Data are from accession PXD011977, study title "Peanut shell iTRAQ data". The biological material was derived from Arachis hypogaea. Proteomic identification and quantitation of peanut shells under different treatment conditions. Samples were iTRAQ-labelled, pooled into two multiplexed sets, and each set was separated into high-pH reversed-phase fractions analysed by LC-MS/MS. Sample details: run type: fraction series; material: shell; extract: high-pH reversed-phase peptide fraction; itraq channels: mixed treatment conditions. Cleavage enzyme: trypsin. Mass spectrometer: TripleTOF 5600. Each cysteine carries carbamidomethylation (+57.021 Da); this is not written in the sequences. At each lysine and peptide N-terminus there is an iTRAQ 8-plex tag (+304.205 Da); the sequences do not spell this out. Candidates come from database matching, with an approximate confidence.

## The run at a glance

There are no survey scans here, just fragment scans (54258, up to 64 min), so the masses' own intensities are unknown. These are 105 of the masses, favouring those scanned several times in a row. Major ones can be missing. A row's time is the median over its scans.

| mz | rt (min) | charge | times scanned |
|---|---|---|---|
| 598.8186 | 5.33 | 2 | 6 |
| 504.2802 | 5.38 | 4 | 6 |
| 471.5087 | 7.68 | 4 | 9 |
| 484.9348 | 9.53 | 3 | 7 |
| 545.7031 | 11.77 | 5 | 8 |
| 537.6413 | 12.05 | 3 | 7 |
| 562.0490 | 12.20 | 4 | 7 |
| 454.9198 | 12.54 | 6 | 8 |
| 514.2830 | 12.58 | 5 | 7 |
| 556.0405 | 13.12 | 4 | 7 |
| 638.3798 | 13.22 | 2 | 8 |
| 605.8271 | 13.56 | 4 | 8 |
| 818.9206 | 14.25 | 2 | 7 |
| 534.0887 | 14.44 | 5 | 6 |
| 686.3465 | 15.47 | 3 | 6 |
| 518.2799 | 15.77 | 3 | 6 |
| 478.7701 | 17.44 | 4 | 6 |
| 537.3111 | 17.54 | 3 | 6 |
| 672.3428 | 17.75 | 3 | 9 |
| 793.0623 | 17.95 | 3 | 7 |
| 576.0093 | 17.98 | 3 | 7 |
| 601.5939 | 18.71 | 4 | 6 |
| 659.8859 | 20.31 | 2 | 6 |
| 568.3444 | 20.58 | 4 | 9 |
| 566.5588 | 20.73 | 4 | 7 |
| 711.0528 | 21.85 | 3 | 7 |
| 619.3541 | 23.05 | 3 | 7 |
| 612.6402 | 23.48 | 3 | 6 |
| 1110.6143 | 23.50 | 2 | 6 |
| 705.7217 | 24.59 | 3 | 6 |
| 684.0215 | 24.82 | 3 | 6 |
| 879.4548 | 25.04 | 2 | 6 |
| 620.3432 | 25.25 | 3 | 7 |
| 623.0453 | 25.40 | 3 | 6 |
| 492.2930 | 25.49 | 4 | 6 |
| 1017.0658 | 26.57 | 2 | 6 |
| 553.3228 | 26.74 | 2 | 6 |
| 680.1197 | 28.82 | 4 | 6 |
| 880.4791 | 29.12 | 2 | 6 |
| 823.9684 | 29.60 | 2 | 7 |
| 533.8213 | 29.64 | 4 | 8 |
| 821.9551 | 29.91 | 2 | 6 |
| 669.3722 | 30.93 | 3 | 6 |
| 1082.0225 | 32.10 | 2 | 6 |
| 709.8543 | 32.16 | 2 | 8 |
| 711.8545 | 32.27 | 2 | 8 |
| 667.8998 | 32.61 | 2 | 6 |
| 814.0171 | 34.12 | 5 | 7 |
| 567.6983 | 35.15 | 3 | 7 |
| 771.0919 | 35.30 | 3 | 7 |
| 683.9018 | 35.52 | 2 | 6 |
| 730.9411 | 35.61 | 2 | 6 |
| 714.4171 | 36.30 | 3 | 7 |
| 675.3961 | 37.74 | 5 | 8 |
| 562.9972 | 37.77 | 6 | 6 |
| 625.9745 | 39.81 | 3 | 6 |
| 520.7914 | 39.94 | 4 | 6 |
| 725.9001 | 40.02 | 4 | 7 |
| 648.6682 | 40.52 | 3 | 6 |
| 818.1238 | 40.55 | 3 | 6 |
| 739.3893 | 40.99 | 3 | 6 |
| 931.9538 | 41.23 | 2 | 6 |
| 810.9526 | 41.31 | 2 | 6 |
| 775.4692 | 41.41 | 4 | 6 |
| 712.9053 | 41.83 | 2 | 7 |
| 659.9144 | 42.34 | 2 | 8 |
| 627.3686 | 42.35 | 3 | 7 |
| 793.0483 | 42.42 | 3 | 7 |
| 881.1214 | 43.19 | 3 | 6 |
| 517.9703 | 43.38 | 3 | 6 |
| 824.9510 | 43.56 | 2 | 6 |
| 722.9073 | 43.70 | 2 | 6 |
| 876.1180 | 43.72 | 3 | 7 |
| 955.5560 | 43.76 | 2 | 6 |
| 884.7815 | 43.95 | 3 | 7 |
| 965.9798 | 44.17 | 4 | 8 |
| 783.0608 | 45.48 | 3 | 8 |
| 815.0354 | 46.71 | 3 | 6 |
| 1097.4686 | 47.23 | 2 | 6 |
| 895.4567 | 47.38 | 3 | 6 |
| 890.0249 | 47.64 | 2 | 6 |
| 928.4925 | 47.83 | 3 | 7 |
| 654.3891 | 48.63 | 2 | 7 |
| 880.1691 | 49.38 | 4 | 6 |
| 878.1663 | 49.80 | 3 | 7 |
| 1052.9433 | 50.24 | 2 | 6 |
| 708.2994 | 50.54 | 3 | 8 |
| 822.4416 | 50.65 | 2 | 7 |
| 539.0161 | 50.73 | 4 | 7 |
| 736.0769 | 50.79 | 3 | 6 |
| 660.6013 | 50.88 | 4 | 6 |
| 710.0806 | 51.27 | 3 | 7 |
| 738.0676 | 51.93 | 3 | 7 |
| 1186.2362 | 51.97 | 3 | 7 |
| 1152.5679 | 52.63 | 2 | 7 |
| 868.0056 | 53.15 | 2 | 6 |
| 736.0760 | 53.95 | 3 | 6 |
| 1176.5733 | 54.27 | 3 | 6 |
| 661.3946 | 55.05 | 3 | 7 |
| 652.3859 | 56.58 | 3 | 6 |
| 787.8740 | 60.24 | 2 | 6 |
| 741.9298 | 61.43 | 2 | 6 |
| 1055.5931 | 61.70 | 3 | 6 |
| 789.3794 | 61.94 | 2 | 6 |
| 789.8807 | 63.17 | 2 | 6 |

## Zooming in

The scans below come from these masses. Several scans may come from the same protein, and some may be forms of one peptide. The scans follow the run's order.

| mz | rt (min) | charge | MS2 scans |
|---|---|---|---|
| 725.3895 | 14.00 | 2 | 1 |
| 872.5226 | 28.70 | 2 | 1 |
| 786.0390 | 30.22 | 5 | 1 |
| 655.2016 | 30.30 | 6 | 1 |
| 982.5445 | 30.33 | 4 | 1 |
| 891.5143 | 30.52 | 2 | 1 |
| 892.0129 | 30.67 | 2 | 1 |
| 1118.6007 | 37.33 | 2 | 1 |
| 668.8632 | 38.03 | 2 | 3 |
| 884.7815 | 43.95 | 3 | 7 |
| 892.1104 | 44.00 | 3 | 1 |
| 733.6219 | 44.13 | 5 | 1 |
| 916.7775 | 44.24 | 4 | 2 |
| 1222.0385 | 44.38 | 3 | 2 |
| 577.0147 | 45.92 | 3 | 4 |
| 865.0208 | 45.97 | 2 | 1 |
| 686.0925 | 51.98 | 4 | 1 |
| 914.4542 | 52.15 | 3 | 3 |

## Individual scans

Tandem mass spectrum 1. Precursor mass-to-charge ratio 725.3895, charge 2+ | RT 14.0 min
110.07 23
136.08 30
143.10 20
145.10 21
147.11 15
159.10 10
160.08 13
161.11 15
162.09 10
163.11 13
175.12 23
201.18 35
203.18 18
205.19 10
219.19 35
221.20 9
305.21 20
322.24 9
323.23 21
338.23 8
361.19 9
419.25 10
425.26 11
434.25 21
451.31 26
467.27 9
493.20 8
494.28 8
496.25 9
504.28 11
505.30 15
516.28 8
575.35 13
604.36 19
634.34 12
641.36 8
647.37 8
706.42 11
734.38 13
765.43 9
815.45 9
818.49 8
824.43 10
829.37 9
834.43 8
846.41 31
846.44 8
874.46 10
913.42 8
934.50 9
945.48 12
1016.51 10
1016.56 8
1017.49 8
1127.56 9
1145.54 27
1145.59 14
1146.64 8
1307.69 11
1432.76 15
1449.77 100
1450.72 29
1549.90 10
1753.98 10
Sequence: EAVPNMSLER (0.90)
From: Photosystem I P700 chlorophyll a apoprotein A1 (Ahy_A03g013526, A0A445DVL3)
Peak identities:
175.12 y1 +R
504.28 y4 +SLE
846.41 y7 +PNM
945.48 y8 +V
1016.51 y9 +A
434.25 b1 +E
604.36 b3 +AV
815.45 b5 +PN
1146.64 b8 +MSL
829.37 y7-NH3
305.21 intact tag

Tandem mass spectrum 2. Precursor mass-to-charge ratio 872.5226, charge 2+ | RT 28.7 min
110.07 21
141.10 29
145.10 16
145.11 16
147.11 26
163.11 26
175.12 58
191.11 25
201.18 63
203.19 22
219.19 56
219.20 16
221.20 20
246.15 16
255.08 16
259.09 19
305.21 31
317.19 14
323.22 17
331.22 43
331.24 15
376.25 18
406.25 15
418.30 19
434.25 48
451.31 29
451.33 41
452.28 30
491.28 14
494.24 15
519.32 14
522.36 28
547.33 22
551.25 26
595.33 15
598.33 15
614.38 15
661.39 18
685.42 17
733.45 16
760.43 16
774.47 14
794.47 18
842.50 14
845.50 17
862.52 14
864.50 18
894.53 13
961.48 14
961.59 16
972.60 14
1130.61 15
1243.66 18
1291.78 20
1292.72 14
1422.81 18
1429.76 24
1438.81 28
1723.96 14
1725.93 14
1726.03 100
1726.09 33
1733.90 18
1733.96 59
Sequence: ELVNLVVVAGDRR (0.90)
From: Sucrose synthase (Ahy_A01g001757, A0A445EPP4)
Peak identities:
175.12 y1 +R
331.22 y2 +R
434.25 b1 +E
547.33 b2 +L
972.60 b6
406.25 a1

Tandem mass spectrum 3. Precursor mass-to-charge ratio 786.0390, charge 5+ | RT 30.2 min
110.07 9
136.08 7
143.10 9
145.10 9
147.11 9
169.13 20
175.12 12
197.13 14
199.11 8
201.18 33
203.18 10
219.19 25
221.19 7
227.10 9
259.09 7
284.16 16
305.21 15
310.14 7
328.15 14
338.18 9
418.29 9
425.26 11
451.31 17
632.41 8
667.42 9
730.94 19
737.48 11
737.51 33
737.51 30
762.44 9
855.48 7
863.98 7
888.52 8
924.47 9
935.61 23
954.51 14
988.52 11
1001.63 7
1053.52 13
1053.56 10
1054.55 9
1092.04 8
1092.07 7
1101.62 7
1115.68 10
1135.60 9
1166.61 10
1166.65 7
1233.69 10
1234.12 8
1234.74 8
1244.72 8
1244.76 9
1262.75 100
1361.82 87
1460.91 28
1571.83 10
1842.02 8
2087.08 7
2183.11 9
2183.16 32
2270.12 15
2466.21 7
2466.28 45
Sequence: KPTPTEVVPVSPEDDQKIEEELQHLR (0.99)
From: Pyruvate kinase (DS421_19g676130, A0A6B9VHT6)
Peak identities:
175.12 y1 +R
425.26 y3 +HL
924.47 y7
1053.52 y8 +E
1166.61 y9 +I
863.98 y11 2+ +QK
1842.02 y12 +D
2183.11 y15 +PED
1092.07 y15 2+
2270.12 y16 +S
1135.60 y16 2+
2466.28 y18 +PV
737.51 b1 +K
935.61 b3 +PT
1262.75 b6 +PTE
1361.82 b7 +V
1460.91 b8 +V
730.94 b8 2+
855.48 y11-NH3 2+
1244.76 b6-H2O
2183.16 b15-NH3
169.13 internal VP-CO
197.13 internal VP
199.11 internal PT
227.10 internal PE
259.09 internal EE
310.14 internal PTE-H2O
328.15 internal PTE
110.07 immonium H

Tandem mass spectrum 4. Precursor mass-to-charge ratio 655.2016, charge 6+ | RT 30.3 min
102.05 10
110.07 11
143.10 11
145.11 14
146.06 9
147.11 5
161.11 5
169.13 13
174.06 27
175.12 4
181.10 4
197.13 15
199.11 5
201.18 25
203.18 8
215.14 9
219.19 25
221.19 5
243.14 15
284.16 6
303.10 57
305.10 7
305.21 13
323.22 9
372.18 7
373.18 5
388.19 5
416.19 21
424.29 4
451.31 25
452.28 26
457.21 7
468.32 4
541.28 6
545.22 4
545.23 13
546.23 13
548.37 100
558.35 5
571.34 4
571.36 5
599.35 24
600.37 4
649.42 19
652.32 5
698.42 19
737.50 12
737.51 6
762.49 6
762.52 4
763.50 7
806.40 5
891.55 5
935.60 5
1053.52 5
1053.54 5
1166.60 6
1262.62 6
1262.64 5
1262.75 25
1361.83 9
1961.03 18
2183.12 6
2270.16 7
The same neutral mass as scan 3, in a different charge state and at about the same time. Shared peaks include scan 3's b1, b3, b6, b7, y1, y9, y15 and y16.
Sequence: KPTPTEVVPVSPEDDQKIEEELQHLR (0.90)
From: Pyruvate kinase (DS421_19g676130, A0A6B9VHT6)
Peak identities:
175.12 y1 +R
1053.54 y8
1166.60 y9 +I
2183.12 y15
2270.16 y16 +S
737.51 b1 +K
935.60 b3 +PT
468.32 b3 2+
1262.75 b6 +PTE
1361.83 b7 +V
558.35 b5-H2O 2+
102.05 immonium E
110.07 immonium H
305.21 intact tag

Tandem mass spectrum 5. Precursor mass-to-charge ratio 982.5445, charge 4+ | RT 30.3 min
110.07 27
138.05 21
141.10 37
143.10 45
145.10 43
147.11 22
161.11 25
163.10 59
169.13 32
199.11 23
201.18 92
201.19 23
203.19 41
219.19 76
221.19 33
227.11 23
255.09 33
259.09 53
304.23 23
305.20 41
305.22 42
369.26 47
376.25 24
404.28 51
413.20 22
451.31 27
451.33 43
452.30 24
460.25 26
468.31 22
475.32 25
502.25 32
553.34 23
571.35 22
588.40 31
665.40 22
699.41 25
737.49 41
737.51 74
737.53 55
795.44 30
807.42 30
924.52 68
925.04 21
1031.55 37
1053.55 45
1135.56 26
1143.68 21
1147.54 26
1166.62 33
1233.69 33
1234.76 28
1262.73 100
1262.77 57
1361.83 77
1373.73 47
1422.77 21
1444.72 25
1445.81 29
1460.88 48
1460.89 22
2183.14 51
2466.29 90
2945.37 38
Sequence: KPTPTEVVPVSPEDDQKIEEELQHLR as its M+1 isotope (0.90)
From: Pyruvate kinase (DS421_19g676130, A0A6B9VHT6)
Peak identities:
795.44 y6
1053.55 y8 +EE
1166.62 y9 +I
2183.14 y15
2466.29 y18 +PVS
1031.55 y24 3+
737.51 b1 +K
369.26 b1 2+
468.31 b3 2+ +PT
1262.77 b6 +PTE
1361.83 b7 +V
1460.89 b8 +V
110.07 immonium H
305.22 intact tag

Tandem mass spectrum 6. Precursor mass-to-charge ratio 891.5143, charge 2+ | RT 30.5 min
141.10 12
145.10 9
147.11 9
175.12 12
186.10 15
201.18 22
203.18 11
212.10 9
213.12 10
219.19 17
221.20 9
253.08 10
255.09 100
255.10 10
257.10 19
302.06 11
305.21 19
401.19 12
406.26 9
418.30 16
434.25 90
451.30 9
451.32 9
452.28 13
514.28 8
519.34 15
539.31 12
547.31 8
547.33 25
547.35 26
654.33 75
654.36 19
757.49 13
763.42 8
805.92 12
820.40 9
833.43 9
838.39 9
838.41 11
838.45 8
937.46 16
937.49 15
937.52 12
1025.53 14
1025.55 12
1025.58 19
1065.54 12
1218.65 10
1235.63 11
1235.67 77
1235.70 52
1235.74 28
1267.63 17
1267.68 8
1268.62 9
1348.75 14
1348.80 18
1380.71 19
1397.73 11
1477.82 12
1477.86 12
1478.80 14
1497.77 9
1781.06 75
Sequence: EIPLPHEFLLNR (0.45); or EIPLPHEFILNR (0.45)
From: Photosystem I P700 chlorophyll a apoprotein A1 (Ahy_A03g013526, A0A445DVL3)
Peak identities, taking the likeliest candidate:
175.12 y1 +R
1025.55 y8
1235.70 y10 +PL
1348.80 y11 +I
434.25 b1 +E
547.33 b2 +I
757.49 b4 +PL
1267.68 b8
1218.65 y10-NH3
406.26 a1
519.34 a2

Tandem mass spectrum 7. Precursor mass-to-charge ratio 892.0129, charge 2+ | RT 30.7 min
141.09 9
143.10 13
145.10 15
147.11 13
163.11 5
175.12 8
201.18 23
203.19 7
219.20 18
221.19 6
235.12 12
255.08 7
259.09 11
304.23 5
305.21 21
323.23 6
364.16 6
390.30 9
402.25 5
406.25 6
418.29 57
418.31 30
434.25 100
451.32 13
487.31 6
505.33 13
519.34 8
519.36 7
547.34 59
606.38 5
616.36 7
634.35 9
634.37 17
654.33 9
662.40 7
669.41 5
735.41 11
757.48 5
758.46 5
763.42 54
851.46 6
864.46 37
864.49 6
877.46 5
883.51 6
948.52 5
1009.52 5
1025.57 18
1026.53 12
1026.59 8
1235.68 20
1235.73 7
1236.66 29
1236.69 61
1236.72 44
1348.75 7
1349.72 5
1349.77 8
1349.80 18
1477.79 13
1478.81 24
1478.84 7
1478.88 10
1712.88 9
Sequence: EIPLPHEFLLNR as its M+1 isotope (0.50); or EIPLPHEFILNR as its M+1 isotope (0.50)
From: Photosystem I P700 chlorophyll a apoprotein A1 (Ahy_A03g013526, A0A445DVL3)
Peak identities, taking the likeliest candidate:
175.12 y1 +R
402.25 y3 +LN
662.40 y5 +FL
1025.57 y8 +PHE
1235.68 y10 +PL
1348.75 y11 +I
434.25 b1 +E
547.34 b2 +I
757.48 b4 +PL
634.35 b8 2+
406.25 a1
519.34 a2
364.16 internal PHE
305.21 intact tag
1236.69 y10 iso1

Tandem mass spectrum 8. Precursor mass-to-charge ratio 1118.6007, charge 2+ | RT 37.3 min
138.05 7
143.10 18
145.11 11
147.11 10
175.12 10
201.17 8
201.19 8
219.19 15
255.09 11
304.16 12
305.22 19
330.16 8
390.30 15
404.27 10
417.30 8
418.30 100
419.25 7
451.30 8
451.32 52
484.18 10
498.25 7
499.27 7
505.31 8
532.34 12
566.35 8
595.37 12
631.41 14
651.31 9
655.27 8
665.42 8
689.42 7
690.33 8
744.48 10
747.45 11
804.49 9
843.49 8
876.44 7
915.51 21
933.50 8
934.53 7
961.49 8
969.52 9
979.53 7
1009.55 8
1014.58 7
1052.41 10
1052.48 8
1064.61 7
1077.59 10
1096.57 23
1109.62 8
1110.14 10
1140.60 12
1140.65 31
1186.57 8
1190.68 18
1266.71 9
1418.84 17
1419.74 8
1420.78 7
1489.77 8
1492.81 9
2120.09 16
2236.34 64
Sequence: LPMTWYPQSYVDK (0.99)
From: Fibronectin type III-like domain-containing protein (Ahy_B03g062198, A0A444ZTH0)
Peak identities:
451.32 y1 +K
566.35 y2 +D
665.42 y3 +V
915.51 y5 +SY
1140.65 y7 +PQ
1489.77 y9 +WY
418.30 b1 +L
747.45 b4 +PMT
1096.57 b6 +WY
390.30 a1
1109.62 precursor-H2O 2+
305.22 intact tag

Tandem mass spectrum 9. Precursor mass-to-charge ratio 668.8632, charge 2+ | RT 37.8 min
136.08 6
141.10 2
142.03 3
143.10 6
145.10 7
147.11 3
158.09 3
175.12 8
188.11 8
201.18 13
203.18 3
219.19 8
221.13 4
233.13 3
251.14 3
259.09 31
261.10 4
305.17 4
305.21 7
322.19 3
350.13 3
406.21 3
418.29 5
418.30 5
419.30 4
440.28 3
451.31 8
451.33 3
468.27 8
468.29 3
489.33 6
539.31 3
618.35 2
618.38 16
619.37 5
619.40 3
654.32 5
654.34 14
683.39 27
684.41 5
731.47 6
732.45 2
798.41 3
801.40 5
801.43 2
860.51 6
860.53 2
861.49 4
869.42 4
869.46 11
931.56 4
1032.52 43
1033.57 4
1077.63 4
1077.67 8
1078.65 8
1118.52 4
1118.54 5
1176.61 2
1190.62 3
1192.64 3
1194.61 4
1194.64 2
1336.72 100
Sequence: YADFLTFR (0.99)
From: Photosystem I P700 chlorophyll a apoprotein A1 (Ahy_A03g013526, A0A445DVL3)
Peak identities:
175.12 y1 +R
322.19 y2 +F
683.39 y5 +FLT
798.41 y6 +D
869.46 y7 +A
468.27 b1 +Y
539.31 b2 +A
654.34 b3 +D
801.40 b4 +F
158.09 y1-NH3
305.17 y2-NH3
406.21 y3-NH3
440.28 a1
1336.72 precursor
136.08 immonium Y
305.21 intact tag

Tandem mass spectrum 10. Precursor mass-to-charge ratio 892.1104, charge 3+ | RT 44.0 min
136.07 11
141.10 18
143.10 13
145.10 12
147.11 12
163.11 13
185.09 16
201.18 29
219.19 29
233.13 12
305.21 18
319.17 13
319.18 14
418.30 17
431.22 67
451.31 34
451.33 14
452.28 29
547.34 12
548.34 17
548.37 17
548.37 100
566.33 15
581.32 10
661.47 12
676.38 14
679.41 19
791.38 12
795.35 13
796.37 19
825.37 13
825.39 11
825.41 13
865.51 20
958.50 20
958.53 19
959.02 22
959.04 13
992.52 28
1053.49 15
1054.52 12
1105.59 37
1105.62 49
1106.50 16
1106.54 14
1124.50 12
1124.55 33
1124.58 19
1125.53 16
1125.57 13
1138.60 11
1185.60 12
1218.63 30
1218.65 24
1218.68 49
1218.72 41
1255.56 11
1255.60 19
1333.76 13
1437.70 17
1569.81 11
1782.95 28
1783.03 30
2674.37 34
Sequence: FNIVSPGADQTIYFPYTDGSR with a sodium ion in place of a proton (+21.982 Da); the site is not settled (0.40)
From: Sucrose synthase (Ahy_A01g001757, A0A445EPP4), if the peptide is right
Peak identities:
319.17 y3 +GSR
795.35 y7
452.28 b1 +F
566.33 b2 +N
679.41 b3 +I
865.51 b5 +VS
1569.81 b12
136.07 immonium Y
305.21 intact tag

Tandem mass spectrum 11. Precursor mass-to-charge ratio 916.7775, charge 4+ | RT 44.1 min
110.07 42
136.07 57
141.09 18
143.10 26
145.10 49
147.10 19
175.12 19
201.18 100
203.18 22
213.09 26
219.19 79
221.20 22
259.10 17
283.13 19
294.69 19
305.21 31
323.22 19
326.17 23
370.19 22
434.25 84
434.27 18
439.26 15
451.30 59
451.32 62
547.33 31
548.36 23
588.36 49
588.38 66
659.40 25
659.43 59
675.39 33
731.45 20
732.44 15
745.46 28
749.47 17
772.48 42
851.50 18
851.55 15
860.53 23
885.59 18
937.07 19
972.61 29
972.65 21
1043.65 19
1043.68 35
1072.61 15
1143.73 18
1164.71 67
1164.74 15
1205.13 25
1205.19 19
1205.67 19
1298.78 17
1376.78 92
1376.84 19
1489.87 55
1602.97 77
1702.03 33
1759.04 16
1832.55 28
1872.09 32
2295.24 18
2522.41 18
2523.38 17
Sequence: ELQGKPDLIVGNYSDGNIVASLLAHK (0.99)
From: Sucrose synthase (Ahy_A01g001757, A0A445EPP4)
Peak identities:
451.32 y1 +K
588.38 y2 +H
294.69 y2 2+
659.40 y3 +A
772.48 y4 +L
885.59 y5 +L
972.61 y6 +S
1043.65 y7 +A
434.25 b1 +E
547.33 b2 +L
675.39 b3 +Q
1164.71 b5 +GK
1376.78 b7 +PD
1489.87 b8 +L
1602.97 b9 +I
1702.03 b10 +V
851.50 b10 2+
1759.04 b11 +G
937.07 b12 2+ +N
2295.24 b16
1205.13 b17 2+ +N
2522.41 b18 +I
213.09 internal PD
439.26 internal PDLI
110.07 immonium H
136.07 immonium Y
305.21 intact tag

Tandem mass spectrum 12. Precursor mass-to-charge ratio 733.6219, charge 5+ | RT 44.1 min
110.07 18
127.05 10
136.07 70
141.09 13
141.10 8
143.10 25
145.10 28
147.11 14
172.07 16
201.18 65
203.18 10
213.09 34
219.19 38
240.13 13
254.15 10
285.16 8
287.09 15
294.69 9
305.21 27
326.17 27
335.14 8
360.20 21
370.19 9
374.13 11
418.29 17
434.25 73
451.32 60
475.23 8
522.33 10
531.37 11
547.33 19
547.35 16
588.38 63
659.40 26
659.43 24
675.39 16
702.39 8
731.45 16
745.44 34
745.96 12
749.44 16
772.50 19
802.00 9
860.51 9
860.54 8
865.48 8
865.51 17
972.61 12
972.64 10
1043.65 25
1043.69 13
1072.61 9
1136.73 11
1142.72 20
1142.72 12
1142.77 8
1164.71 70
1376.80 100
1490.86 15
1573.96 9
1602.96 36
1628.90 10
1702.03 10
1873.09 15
Same neutral mass as scan 11, in a different charge state and at about the same time. Shared peaks include that scan's b10, y1, y2, y2 2+, y3, y4, y6 and y7.
Sequence: ELQGKPDLIVGNYSDGNIVASLLAHK (0.99)
From: Sucrose synthase (Ahy_A01g001757, A0A445EPP4)
Peak identities:
451.32 y1 +K
588.38 y2 +H
294.69 y2 2+
659.40 y3 +A
772.50 y4 +L
972.61 y6 +SL
1043.65 y7 +A
522.33 y7 2+
1142.72 y8 +V
1628.90 y13
434.25 b1 +E
547.33 b2 +L
675.39 b3 +Q
1164.71 b5 +GK
1376.80 b7 +PD
745.44 b8 2+ +L
1602.96 b9 +I
1702.03 b10 +V
1873.09 b12 +GN
172.07 internal GN
213.09 internal PD
285.16 internal GNI
287.09 internal DGN
326.17 internal PDL
374.13 internal SDGN
110.07 immonium H
136.07 immonium Y
305.21 intact tag

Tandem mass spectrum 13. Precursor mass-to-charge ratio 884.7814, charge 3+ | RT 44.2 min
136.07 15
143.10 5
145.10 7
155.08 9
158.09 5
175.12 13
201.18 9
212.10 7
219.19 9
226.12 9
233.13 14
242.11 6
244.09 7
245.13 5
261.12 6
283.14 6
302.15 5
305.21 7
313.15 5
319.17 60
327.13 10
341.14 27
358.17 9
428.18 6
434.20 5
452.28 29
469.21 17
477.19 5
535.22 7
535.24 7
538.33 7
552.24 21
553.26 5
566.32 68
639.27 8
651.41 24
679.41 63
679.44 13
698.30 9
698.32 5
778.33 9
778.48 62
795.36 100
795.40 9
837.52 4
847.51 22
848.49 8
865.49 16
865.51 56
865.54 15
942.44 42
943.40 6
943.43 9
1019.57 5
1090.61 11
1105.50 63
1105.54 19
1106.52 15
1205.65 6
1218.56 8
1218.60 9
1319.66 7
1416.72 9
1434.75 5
Sequence: FNIVSPGADQTIYFPYTDGSR (0.99)
From: Sucrose synthase (Ahy_A01g001757, A0A445EPP4)
Peak identities:
175.12 y1 +R
319.17 y3 +GS
434.20 y4 +D
535.24 y5 +T
698.30 y6 +Y
795.36 y7 +P
942.44 y8 +F
1105.50 y9 +Y
553.26 y9 2+
1218.60 y10 +I
452.28 b1 +F
566.32 b2 +N
679.41 b3 +I
778.48 b4 +V
865.51 b5 +S
1019.57 b7 +PG
1090.61 b8 +A
1205.65 b9 +D
1434.75 b11 +QT
158.09 y1-NH3
245.13 y2-NH3
302.15 y3-NH3
341.14 y6-NH3 2+
778.33 y7-NH3
847.51 b5-H2O
848.49 b5-NH3
1416.72 b11-H2O
538.33 a2
651.41 a3
226.12 internal PGA
242.11 internal SPG
244.09 internal DQ
313.15 internal SPGA
469.21 internal PGADQ
477.19 internal PYTD
136.07 immonium Y
305.21 intact tag

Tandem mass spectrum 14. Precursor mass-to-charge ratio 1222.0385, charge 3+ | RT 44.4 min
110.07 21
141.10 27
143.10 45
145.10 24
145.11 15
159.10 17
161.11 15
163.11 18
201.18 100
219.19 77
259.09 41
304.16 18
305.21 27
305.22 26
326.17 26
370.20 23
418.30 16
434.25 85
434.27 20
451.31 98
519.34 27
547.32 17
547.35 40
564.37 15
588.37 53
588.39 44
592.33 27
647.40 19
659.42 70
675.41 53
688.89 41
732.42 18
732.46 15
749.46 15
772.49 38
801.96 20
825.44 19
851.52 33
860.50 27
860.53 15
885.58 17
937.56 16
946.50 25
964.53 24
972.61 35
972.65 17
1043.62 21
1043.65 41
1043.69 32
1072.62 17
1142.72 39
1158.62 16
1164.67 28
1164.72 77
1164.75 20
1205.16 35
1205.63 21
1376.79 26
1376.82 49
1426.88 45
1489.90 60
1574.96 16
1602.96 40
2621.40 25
The same neutral mass as scan 11, at another charge and at about the same time. Shared peaks include that scan's b10 2+, b17 2+, y1, y2, y4, y5, y6 and y7.
Sequence: ELQGKPDLIVGNYSDGNIVASLLAHK (0.99)
From: Sucrose synthase (Ahy_A01g001757, A0A445EPP4)
Peak identities:
451.31 y1 +K
588.37 y2 +H
659.42 y3 +A
772.49 y4 +L
885.58 y5 +L
972.61 y6 +S
1043.65 y7 +A
1142.72 y8 +V
1426.88 y11 +GNI
434.25 b1 +E
547.35 b2 +L
675.41 b3 +Q
732.42 b4 +G
1164.72 b5 +K
1376.79 b7 +PD
688.89 b7 2+
1489.90 b8 +L
1602.96 b9 +I
851.52 b10 2+ +V
1205.16 b17 2+
2621.40 b19 +IV
519.34 a2
647.40 a3
1574.96 a9
326.17 internal PDL
110.07 immonium H

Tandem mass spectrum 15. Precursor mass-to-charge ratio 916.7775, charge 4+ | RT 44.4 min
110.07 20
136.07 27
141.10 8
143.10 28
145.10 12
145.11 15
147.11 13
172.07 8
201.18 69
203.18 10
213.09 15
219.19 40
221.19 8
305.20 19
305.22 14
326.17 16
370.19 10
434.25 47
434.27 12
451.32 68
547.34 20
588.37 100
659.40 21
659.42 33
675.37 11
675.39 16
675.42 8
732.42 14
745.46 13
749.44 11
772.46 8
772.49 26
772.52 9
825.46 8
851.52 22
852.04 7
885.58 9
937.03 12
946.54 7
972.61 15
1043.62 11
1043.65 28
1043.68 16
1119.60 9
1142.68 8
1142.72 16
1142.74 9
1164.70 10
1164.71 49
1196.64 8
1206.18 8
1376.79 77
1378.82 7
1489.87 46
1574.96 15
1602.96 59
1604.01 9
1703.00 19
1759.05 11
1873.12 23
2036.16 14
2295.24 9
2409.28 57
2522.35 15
Same precursor as scan 11 and at about the same time. Shared peaks include scan 11's b11, b16, y1, y2, y4, y5, y6 and y7.
Sequence: ELQGKPDLIVGNYSDGNIVASLLAHK (0.99)
From: Sucrose synthase (Ahy_A01g001757, A0A445EPP4)
Peak identities:
451.32 y1 +K
588.37 y2 +H
772.49 y4 +LA
885.58 y5 +L
972.61 y6 +S
1043.65 y7 +A
1142.72 y8 +V
434.25 b1 +E
547.34 b2 +L
675.39 b3 +Q
732.42 b4 +G
1164.71 b5 +K
1376.79 b7 +PD
1489.87 b8 +L
1602.96 b9 +I
851.52 b10 2+ +V
1759.05 b11 +G
1873.12 b12 +N
2036.16 b13 +Y
1119.60 b15 2+ +SD
2295.24 b16 +G
2409.28 b17 +N
2522.35 b18 +I
1196.64 b17-NH3 2+
1574.96 a9
172.07 internal GN
213.09 internal PD
326.17 internal PDL
110.07 immonium H
136.07 immonium Y

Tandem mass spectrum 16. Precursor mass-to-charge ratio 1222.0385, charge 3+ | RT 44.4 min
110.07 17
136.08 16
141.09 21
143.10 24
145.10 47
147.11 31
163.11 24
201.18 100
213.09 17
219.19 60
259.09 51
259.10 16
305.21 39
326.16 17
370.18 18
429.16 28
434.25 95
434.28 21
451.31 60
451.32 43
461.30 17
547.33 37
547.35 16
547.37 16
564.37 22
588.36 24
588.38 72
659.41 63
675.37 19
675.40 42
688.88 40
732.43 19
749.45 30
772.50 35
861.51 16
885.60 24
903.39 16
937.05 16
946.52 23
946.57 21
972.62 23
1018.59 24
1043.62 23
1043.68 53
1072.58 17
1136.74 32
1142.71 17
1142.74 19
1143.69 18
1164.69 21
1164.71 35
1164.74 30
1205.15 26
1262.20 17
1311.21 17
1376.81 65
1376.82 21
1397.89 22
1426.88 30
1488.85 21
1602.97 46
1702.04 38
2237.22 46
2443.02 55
Same precursor as scan 14 and at about the same time. Recurring here: that scan's b17 2+, y1, y3, y4, y5, y6, y8 and y11.
Sequence: ELQGKPDLIVGNYSDGNIVASLLAHK (0.99)
From: Sucrose synthase (Ahy_A01g001757, A0A445EPP4)
Peak identities:
451.32 y1 +K
588.38 y2 +H
659.41 y3 +A
772.50 y4 +L
885.60 y5 +L
972.62 y6 +S
1043.68 y7 +A
1142.71 y8 +V
1426.88 y11 +GNI
434.25 b1 +E
547.35 b2 +L
675.40 b3 +Q
732.43 b4 +G
1164.71 b5 +K
1376.81 b7 +PD
1602.97 b9 +LI
1702.04 b10 +V
937.05 b12 2+ +GN
1018.59 b13 2+ +Y
1205.15 b17 2+
1311.21 b19 2+ +IV
1136.74 a5
110.07 immonium H
136.08 immonium Y

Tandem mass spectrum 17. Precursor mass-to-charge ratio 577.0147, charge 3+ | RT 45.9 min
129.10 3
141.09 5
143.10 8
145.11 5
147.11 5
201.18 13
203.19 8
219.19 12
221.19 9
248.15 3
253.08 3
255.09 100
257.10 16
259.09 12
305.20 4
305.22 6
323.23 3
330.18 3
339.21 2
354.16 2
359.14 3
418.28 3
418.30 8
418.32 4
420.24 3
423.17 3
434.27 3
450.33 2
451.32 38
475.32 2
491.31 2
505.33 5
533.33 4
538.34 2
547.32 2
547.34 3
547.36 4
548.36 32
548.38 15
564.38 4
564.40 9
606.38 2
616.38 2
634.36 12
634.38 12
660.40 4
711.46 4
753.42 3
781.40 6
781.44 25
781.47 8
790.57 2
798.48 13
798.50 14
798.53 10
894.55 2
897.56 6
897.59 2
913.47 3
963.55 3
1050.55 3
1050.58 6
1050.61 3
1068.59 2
Sequence: ISEFISSLPK (0.99)
From: AB hydrolase-1 domain-containing protein (Ahy_B06g081044, A0A444YJU9)
Peak identities:
451.32 y1 +K
548.36 y2 +P
418.30 b1 +I
505.33 b2 +S
634.38 b3 +E
781.44 b4 +F
1068.59 b7 +ISS
963.55 b6-H2O
1050.58 b7-H2O
606.38 a3

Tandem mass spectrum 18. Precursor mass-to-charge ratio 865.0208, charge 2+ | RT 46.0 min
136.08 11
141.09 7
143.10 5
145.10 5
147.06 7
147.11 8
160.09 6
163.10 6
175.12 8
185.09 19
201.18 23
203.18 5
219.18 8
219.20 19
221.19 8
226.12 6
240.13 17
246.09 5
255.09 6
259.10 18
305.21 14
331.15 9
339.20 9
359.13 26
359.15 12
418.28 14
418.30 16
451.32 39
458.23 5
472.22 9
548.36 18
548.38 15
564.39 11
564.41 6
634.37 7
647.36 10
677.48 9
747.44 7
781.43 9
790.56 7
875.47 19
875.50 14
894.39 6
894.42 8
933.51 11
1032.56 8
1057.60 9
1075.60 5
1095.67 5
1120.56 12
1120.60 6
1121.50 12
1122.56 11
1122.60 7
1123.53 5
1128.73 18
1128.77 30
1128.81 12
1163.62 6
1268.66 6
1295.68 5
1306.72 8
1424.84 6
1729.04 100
Same neutral mass as scan 17, in a different charge state and at about the same time. Shared peaks include scan 17's b1, b3, b4 and y1.
Sequence: ISEFISSLPK (0.90)
From: AB hydrolase-1 domain-containing protein (Ahy_B06g081044, A0A444YJU9)
Peak identities:
451.32 y1 +K
548.38 y2 +P
1095.67 y7
418.30 b1 +I
634.37 b3 +SE
781.43 b4 +F
647.36 y9-H2O 2+
1729.04 precursor
305.21 intact tag

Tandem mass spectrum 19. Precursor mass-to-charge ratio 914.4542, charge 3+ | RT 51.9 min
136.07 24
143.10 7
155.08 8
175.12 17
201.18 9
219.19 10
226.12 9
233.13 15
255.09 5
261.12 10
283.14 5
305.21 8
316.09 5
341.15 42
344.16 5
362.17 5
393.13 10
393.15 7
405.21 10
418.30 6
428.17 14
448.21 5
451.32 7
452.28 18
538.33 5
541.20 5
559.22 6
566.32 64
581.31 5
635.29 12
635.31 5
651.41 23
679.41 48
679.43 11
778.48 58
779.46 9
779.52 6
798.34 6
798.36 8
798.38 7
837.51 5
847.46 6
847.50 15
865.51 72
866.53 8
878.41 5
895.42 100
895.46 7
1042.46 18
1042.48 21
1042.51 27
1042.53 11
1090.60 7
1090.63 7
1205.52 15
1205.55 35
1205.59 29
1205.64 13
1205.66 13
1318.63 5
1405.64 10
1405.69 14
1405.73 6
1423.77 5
Sequence: FNIVSPGADMSIYFPYTETER (0.99)
From: a variant or close relative of Sucrose synthase (Ahy_A01g001757, A0A445EPP4)
Peak identities:
175.12 y1 +R
405.21 y3 +TE
635.29 y5 +TE
798.36 y6 +Y
895.42 y7 +P
448.21 y7 2+
1042.48 y8 +F
1205.55 y9 +Y
1318.63 y10 +I
1405.64 y11 +S
452.28 b1 +F
566.32 b2 +N
679.41 b3 +I
778.48 b4 +V
865.51 b5 +S
1090.63 b8 +PGA
1205.64 b9 +D
847.50 b5-H2O
1405.69 b11-H2O
538.33 a2
651.41 a3
155.08 internal PG
226.12 internal PGA
233.13 internal PY-CO
261.12 internal PY
341.15 internal PGAD
344.16 internal PYT-H2O
362.17 internal PYT
136.07 immonium Y

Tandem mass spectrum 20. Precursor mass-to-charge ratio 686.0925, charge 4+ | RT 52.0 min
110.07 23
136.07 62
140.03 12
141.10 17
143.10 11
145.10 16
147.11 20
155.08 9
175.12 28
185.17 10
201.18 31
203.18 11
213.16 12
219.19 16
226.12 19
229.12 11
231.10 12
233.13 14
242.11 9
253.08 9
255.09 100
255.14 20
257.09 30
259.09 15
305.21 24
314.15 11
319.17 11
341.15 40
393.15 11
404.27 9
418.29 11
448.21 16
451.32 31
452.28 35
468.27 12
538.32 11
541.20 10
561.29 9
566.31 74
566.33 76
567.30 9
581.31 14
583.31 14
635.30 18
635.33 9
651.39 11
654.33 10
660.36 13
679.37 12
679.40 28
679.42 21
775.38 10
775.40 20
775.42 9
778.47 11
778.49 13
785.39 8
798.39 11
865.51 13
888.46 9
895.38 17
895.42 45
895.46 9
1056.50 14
The same neutral mass as scan 19, in a different charge state and at about the same time. Recurring here: that scan's b2, b3, b4, b5, y1, y5, y7 and y7 2+.
Sequence: FNIVSPGADMSIYFPYTETER (0.90)
From: a variant or close relative of Sucrose synthase (Ahy_A01g001757, A0A445EPP4)
Peak identities:
175.12 y1 +R
635.30 y5
895.42 y7 +PY
448.21 y7 2+
452.28 b1 +F
566.33 b2 +N
679.42 b3 +I
778.47 b4 +V
865.51 b5 +S
538.32 a2
226.12 internal PGA
242.11 internal SPG
341.15 internal PGAD
136.07 immonium Y

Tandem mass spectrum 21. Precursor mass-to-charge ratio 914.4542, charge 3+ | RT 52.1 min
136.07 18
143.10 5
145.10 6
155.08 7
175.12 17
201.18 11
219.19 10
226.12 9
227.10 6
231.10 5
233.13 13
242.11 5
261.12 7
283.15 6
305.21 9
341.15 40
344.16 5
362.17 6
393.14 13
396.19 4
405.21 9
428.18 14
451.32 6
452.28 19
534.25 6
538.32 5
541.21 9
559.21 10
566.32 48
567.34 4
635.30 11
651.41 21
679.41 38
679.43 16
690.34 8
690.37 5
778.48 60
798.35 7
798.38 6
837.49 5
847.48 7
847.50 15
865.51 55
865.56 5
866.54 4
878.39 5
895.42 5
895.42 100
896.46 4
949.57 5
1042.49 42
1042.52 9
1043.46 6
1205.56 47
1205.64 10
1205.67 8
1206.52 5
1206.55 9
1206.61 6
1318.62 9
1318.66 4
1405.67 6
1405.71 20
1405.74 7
Same precursor as scan 19 and at about the same time. The peaks in common include that scan's y3, y5, y6, y7, y8, y9, y10 and y11.
Sequence: FNIVSPGADMSIYFPYTETER (0.99)
From: a variant or close relative of Sucrose synthase (Ahy_A01g001757, A0A445EPP4)
Peak identities:
175.12 y1 +R
405.21 y3 +TE
534.25 y4 +E
635.30 y5 +T
798.35 y6 +Y
895.42 y7 +P
1042.49 y8 +F
1205.56 y9 +Y
1318.62 y10 +I
1405.67 y11 +S
452.28 b1 +F
566.32 b2 +N
679.41 b3 +I
778.48 b4 +V
865.51 b5 +S
1205.64 b9
878.39 y7-NH3
847.50 b5-H2O
1318.66 b10-H2O
1405.71 b11-H2O
538.32 a2
651.41 a3
155.08 internal PG
226.12 internal PGA
231.10 internal TE
233.13 internal PY-CO
242.11 internal SPG
261.12 internal PY
341.15 internal PGAD
559.21 internal PGADMS
136.07 immonium Y

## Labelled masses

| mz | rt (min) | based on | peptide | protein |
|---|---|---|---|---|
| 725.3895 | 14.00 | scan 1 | EAVPNMSLER | Photosystem I P700 chlorophyll a apoprotein A1 (A0A445DVL3) |
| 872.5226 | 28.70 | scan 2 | ELVNLVVVAGDRR | Sucrose synthase (A0A445EPP4) |
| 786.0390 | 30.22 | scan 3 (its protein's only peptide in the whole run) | KPTPTEVVPVSPEDDQKIEEELQHLR | Pyruvate kinase (A0A6B9VHT6) (rests on one peptide) |
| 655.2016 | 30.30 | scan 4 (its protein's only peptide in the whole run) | KPTPTEVVPVSPEDDQKIEEELQHLR | Pyruvate kinase (A0A6B9VHT6) (rests on one peptide) |
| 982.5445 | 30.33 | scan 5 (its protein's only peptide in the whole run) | KPTPTEVVPVSPEDDQKIEEELQHLR as its M+1 isotope | Pyruvate kinase (A0A6B9VHT6) (rests on one peptide) |
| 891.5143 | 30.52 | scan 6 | EIPLPHEFLLNR (I or L uncertain) | Photosystem I P700 chlorophyll a apoprotein A1 (A0A445DVL3) |
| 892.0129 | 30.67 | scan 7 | EIPLPHEFLLNR as its M+1 isotope (I or L uncertain) | Photosystem I P700 chlorophyll a apoprotein A1 (A0A445DVL3) |
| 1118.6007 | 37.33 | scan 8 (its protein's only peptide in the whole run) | LPMTWYPQSYVDK | Fibronectin type III-like domain-containing protein (A0A444ZTH0) (rests on one peptide) |
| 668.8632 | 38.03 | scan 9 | YADFLTFR | Photosystem I P700 chlorophyll a apoprotein A1 (A0A445DVL3) |
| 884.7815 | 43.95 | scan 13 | FNIVSPGADQTIYFPYTDGSR | Sucrose synthase (A0A445EPP4) |
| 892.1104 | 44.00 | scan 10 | FNIVSPGADQTIYFPYTDGSR, carrying a sodium ion in place of a proton (+21.982 Da) at an undetermined site (only a guess) | Sucrose synthase (A0A445EPP4), if the peptide is right |
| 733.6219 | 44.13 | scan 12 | ELQGKPDLIVGNYSDGNIVASLLAHK | Sucrose synthase (A0A445EPP4) |
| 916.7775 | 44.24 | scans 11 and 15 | ELQGKPDLIVGNYSDGNIVASLLAHK | Sucrose synthase (A0A445EPP4) |
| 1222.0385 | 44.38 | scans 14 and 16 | ELQGKPDLIVGNYSDGNIVASLLAHK | Sucrose synthase (A0A445EPP4) |
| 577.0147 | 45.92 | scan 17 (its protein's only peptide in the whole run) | ISEFISSLPK | AB hydrolase-1 domain-containing protein (A0A444YJU9) (rests on one peptide) |
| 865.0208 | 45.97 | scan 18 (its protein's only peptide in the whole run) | ISEFISSLPK | AB hydrolase-1 domain-containing protein (A0A444YJU9) (rests on one peptide) |
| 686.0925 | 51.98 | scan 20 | FNIVSPGADMSIYFPYTETER | a variant or close relative of Sucrose synthase (A0A445EPP4) |
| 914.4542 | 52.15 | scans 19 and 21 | FNIVSPGADMSIYFPYTETER | a variant or close relative of Sucrose synthase (A0A445EPP4) |

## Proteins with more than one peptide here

- Scans 1, 6, 7 and 9: 3 peptides of Photosystem I P700 chlorophyll a apoprotein A1 (Ahy_A03g013526, A0A445DVL3). These scans cover residues 40-51, 76-83 and 1302-1311 of its 1323 residues.
- Scans 2, 11, 12, 13, 14, 15, 16, 19, 20 and 21: 4 peptides of Sucrose synthase (Ahy_A01g001757, A0A445EPP4) or of its close relatives. Scan 10 may belong here too.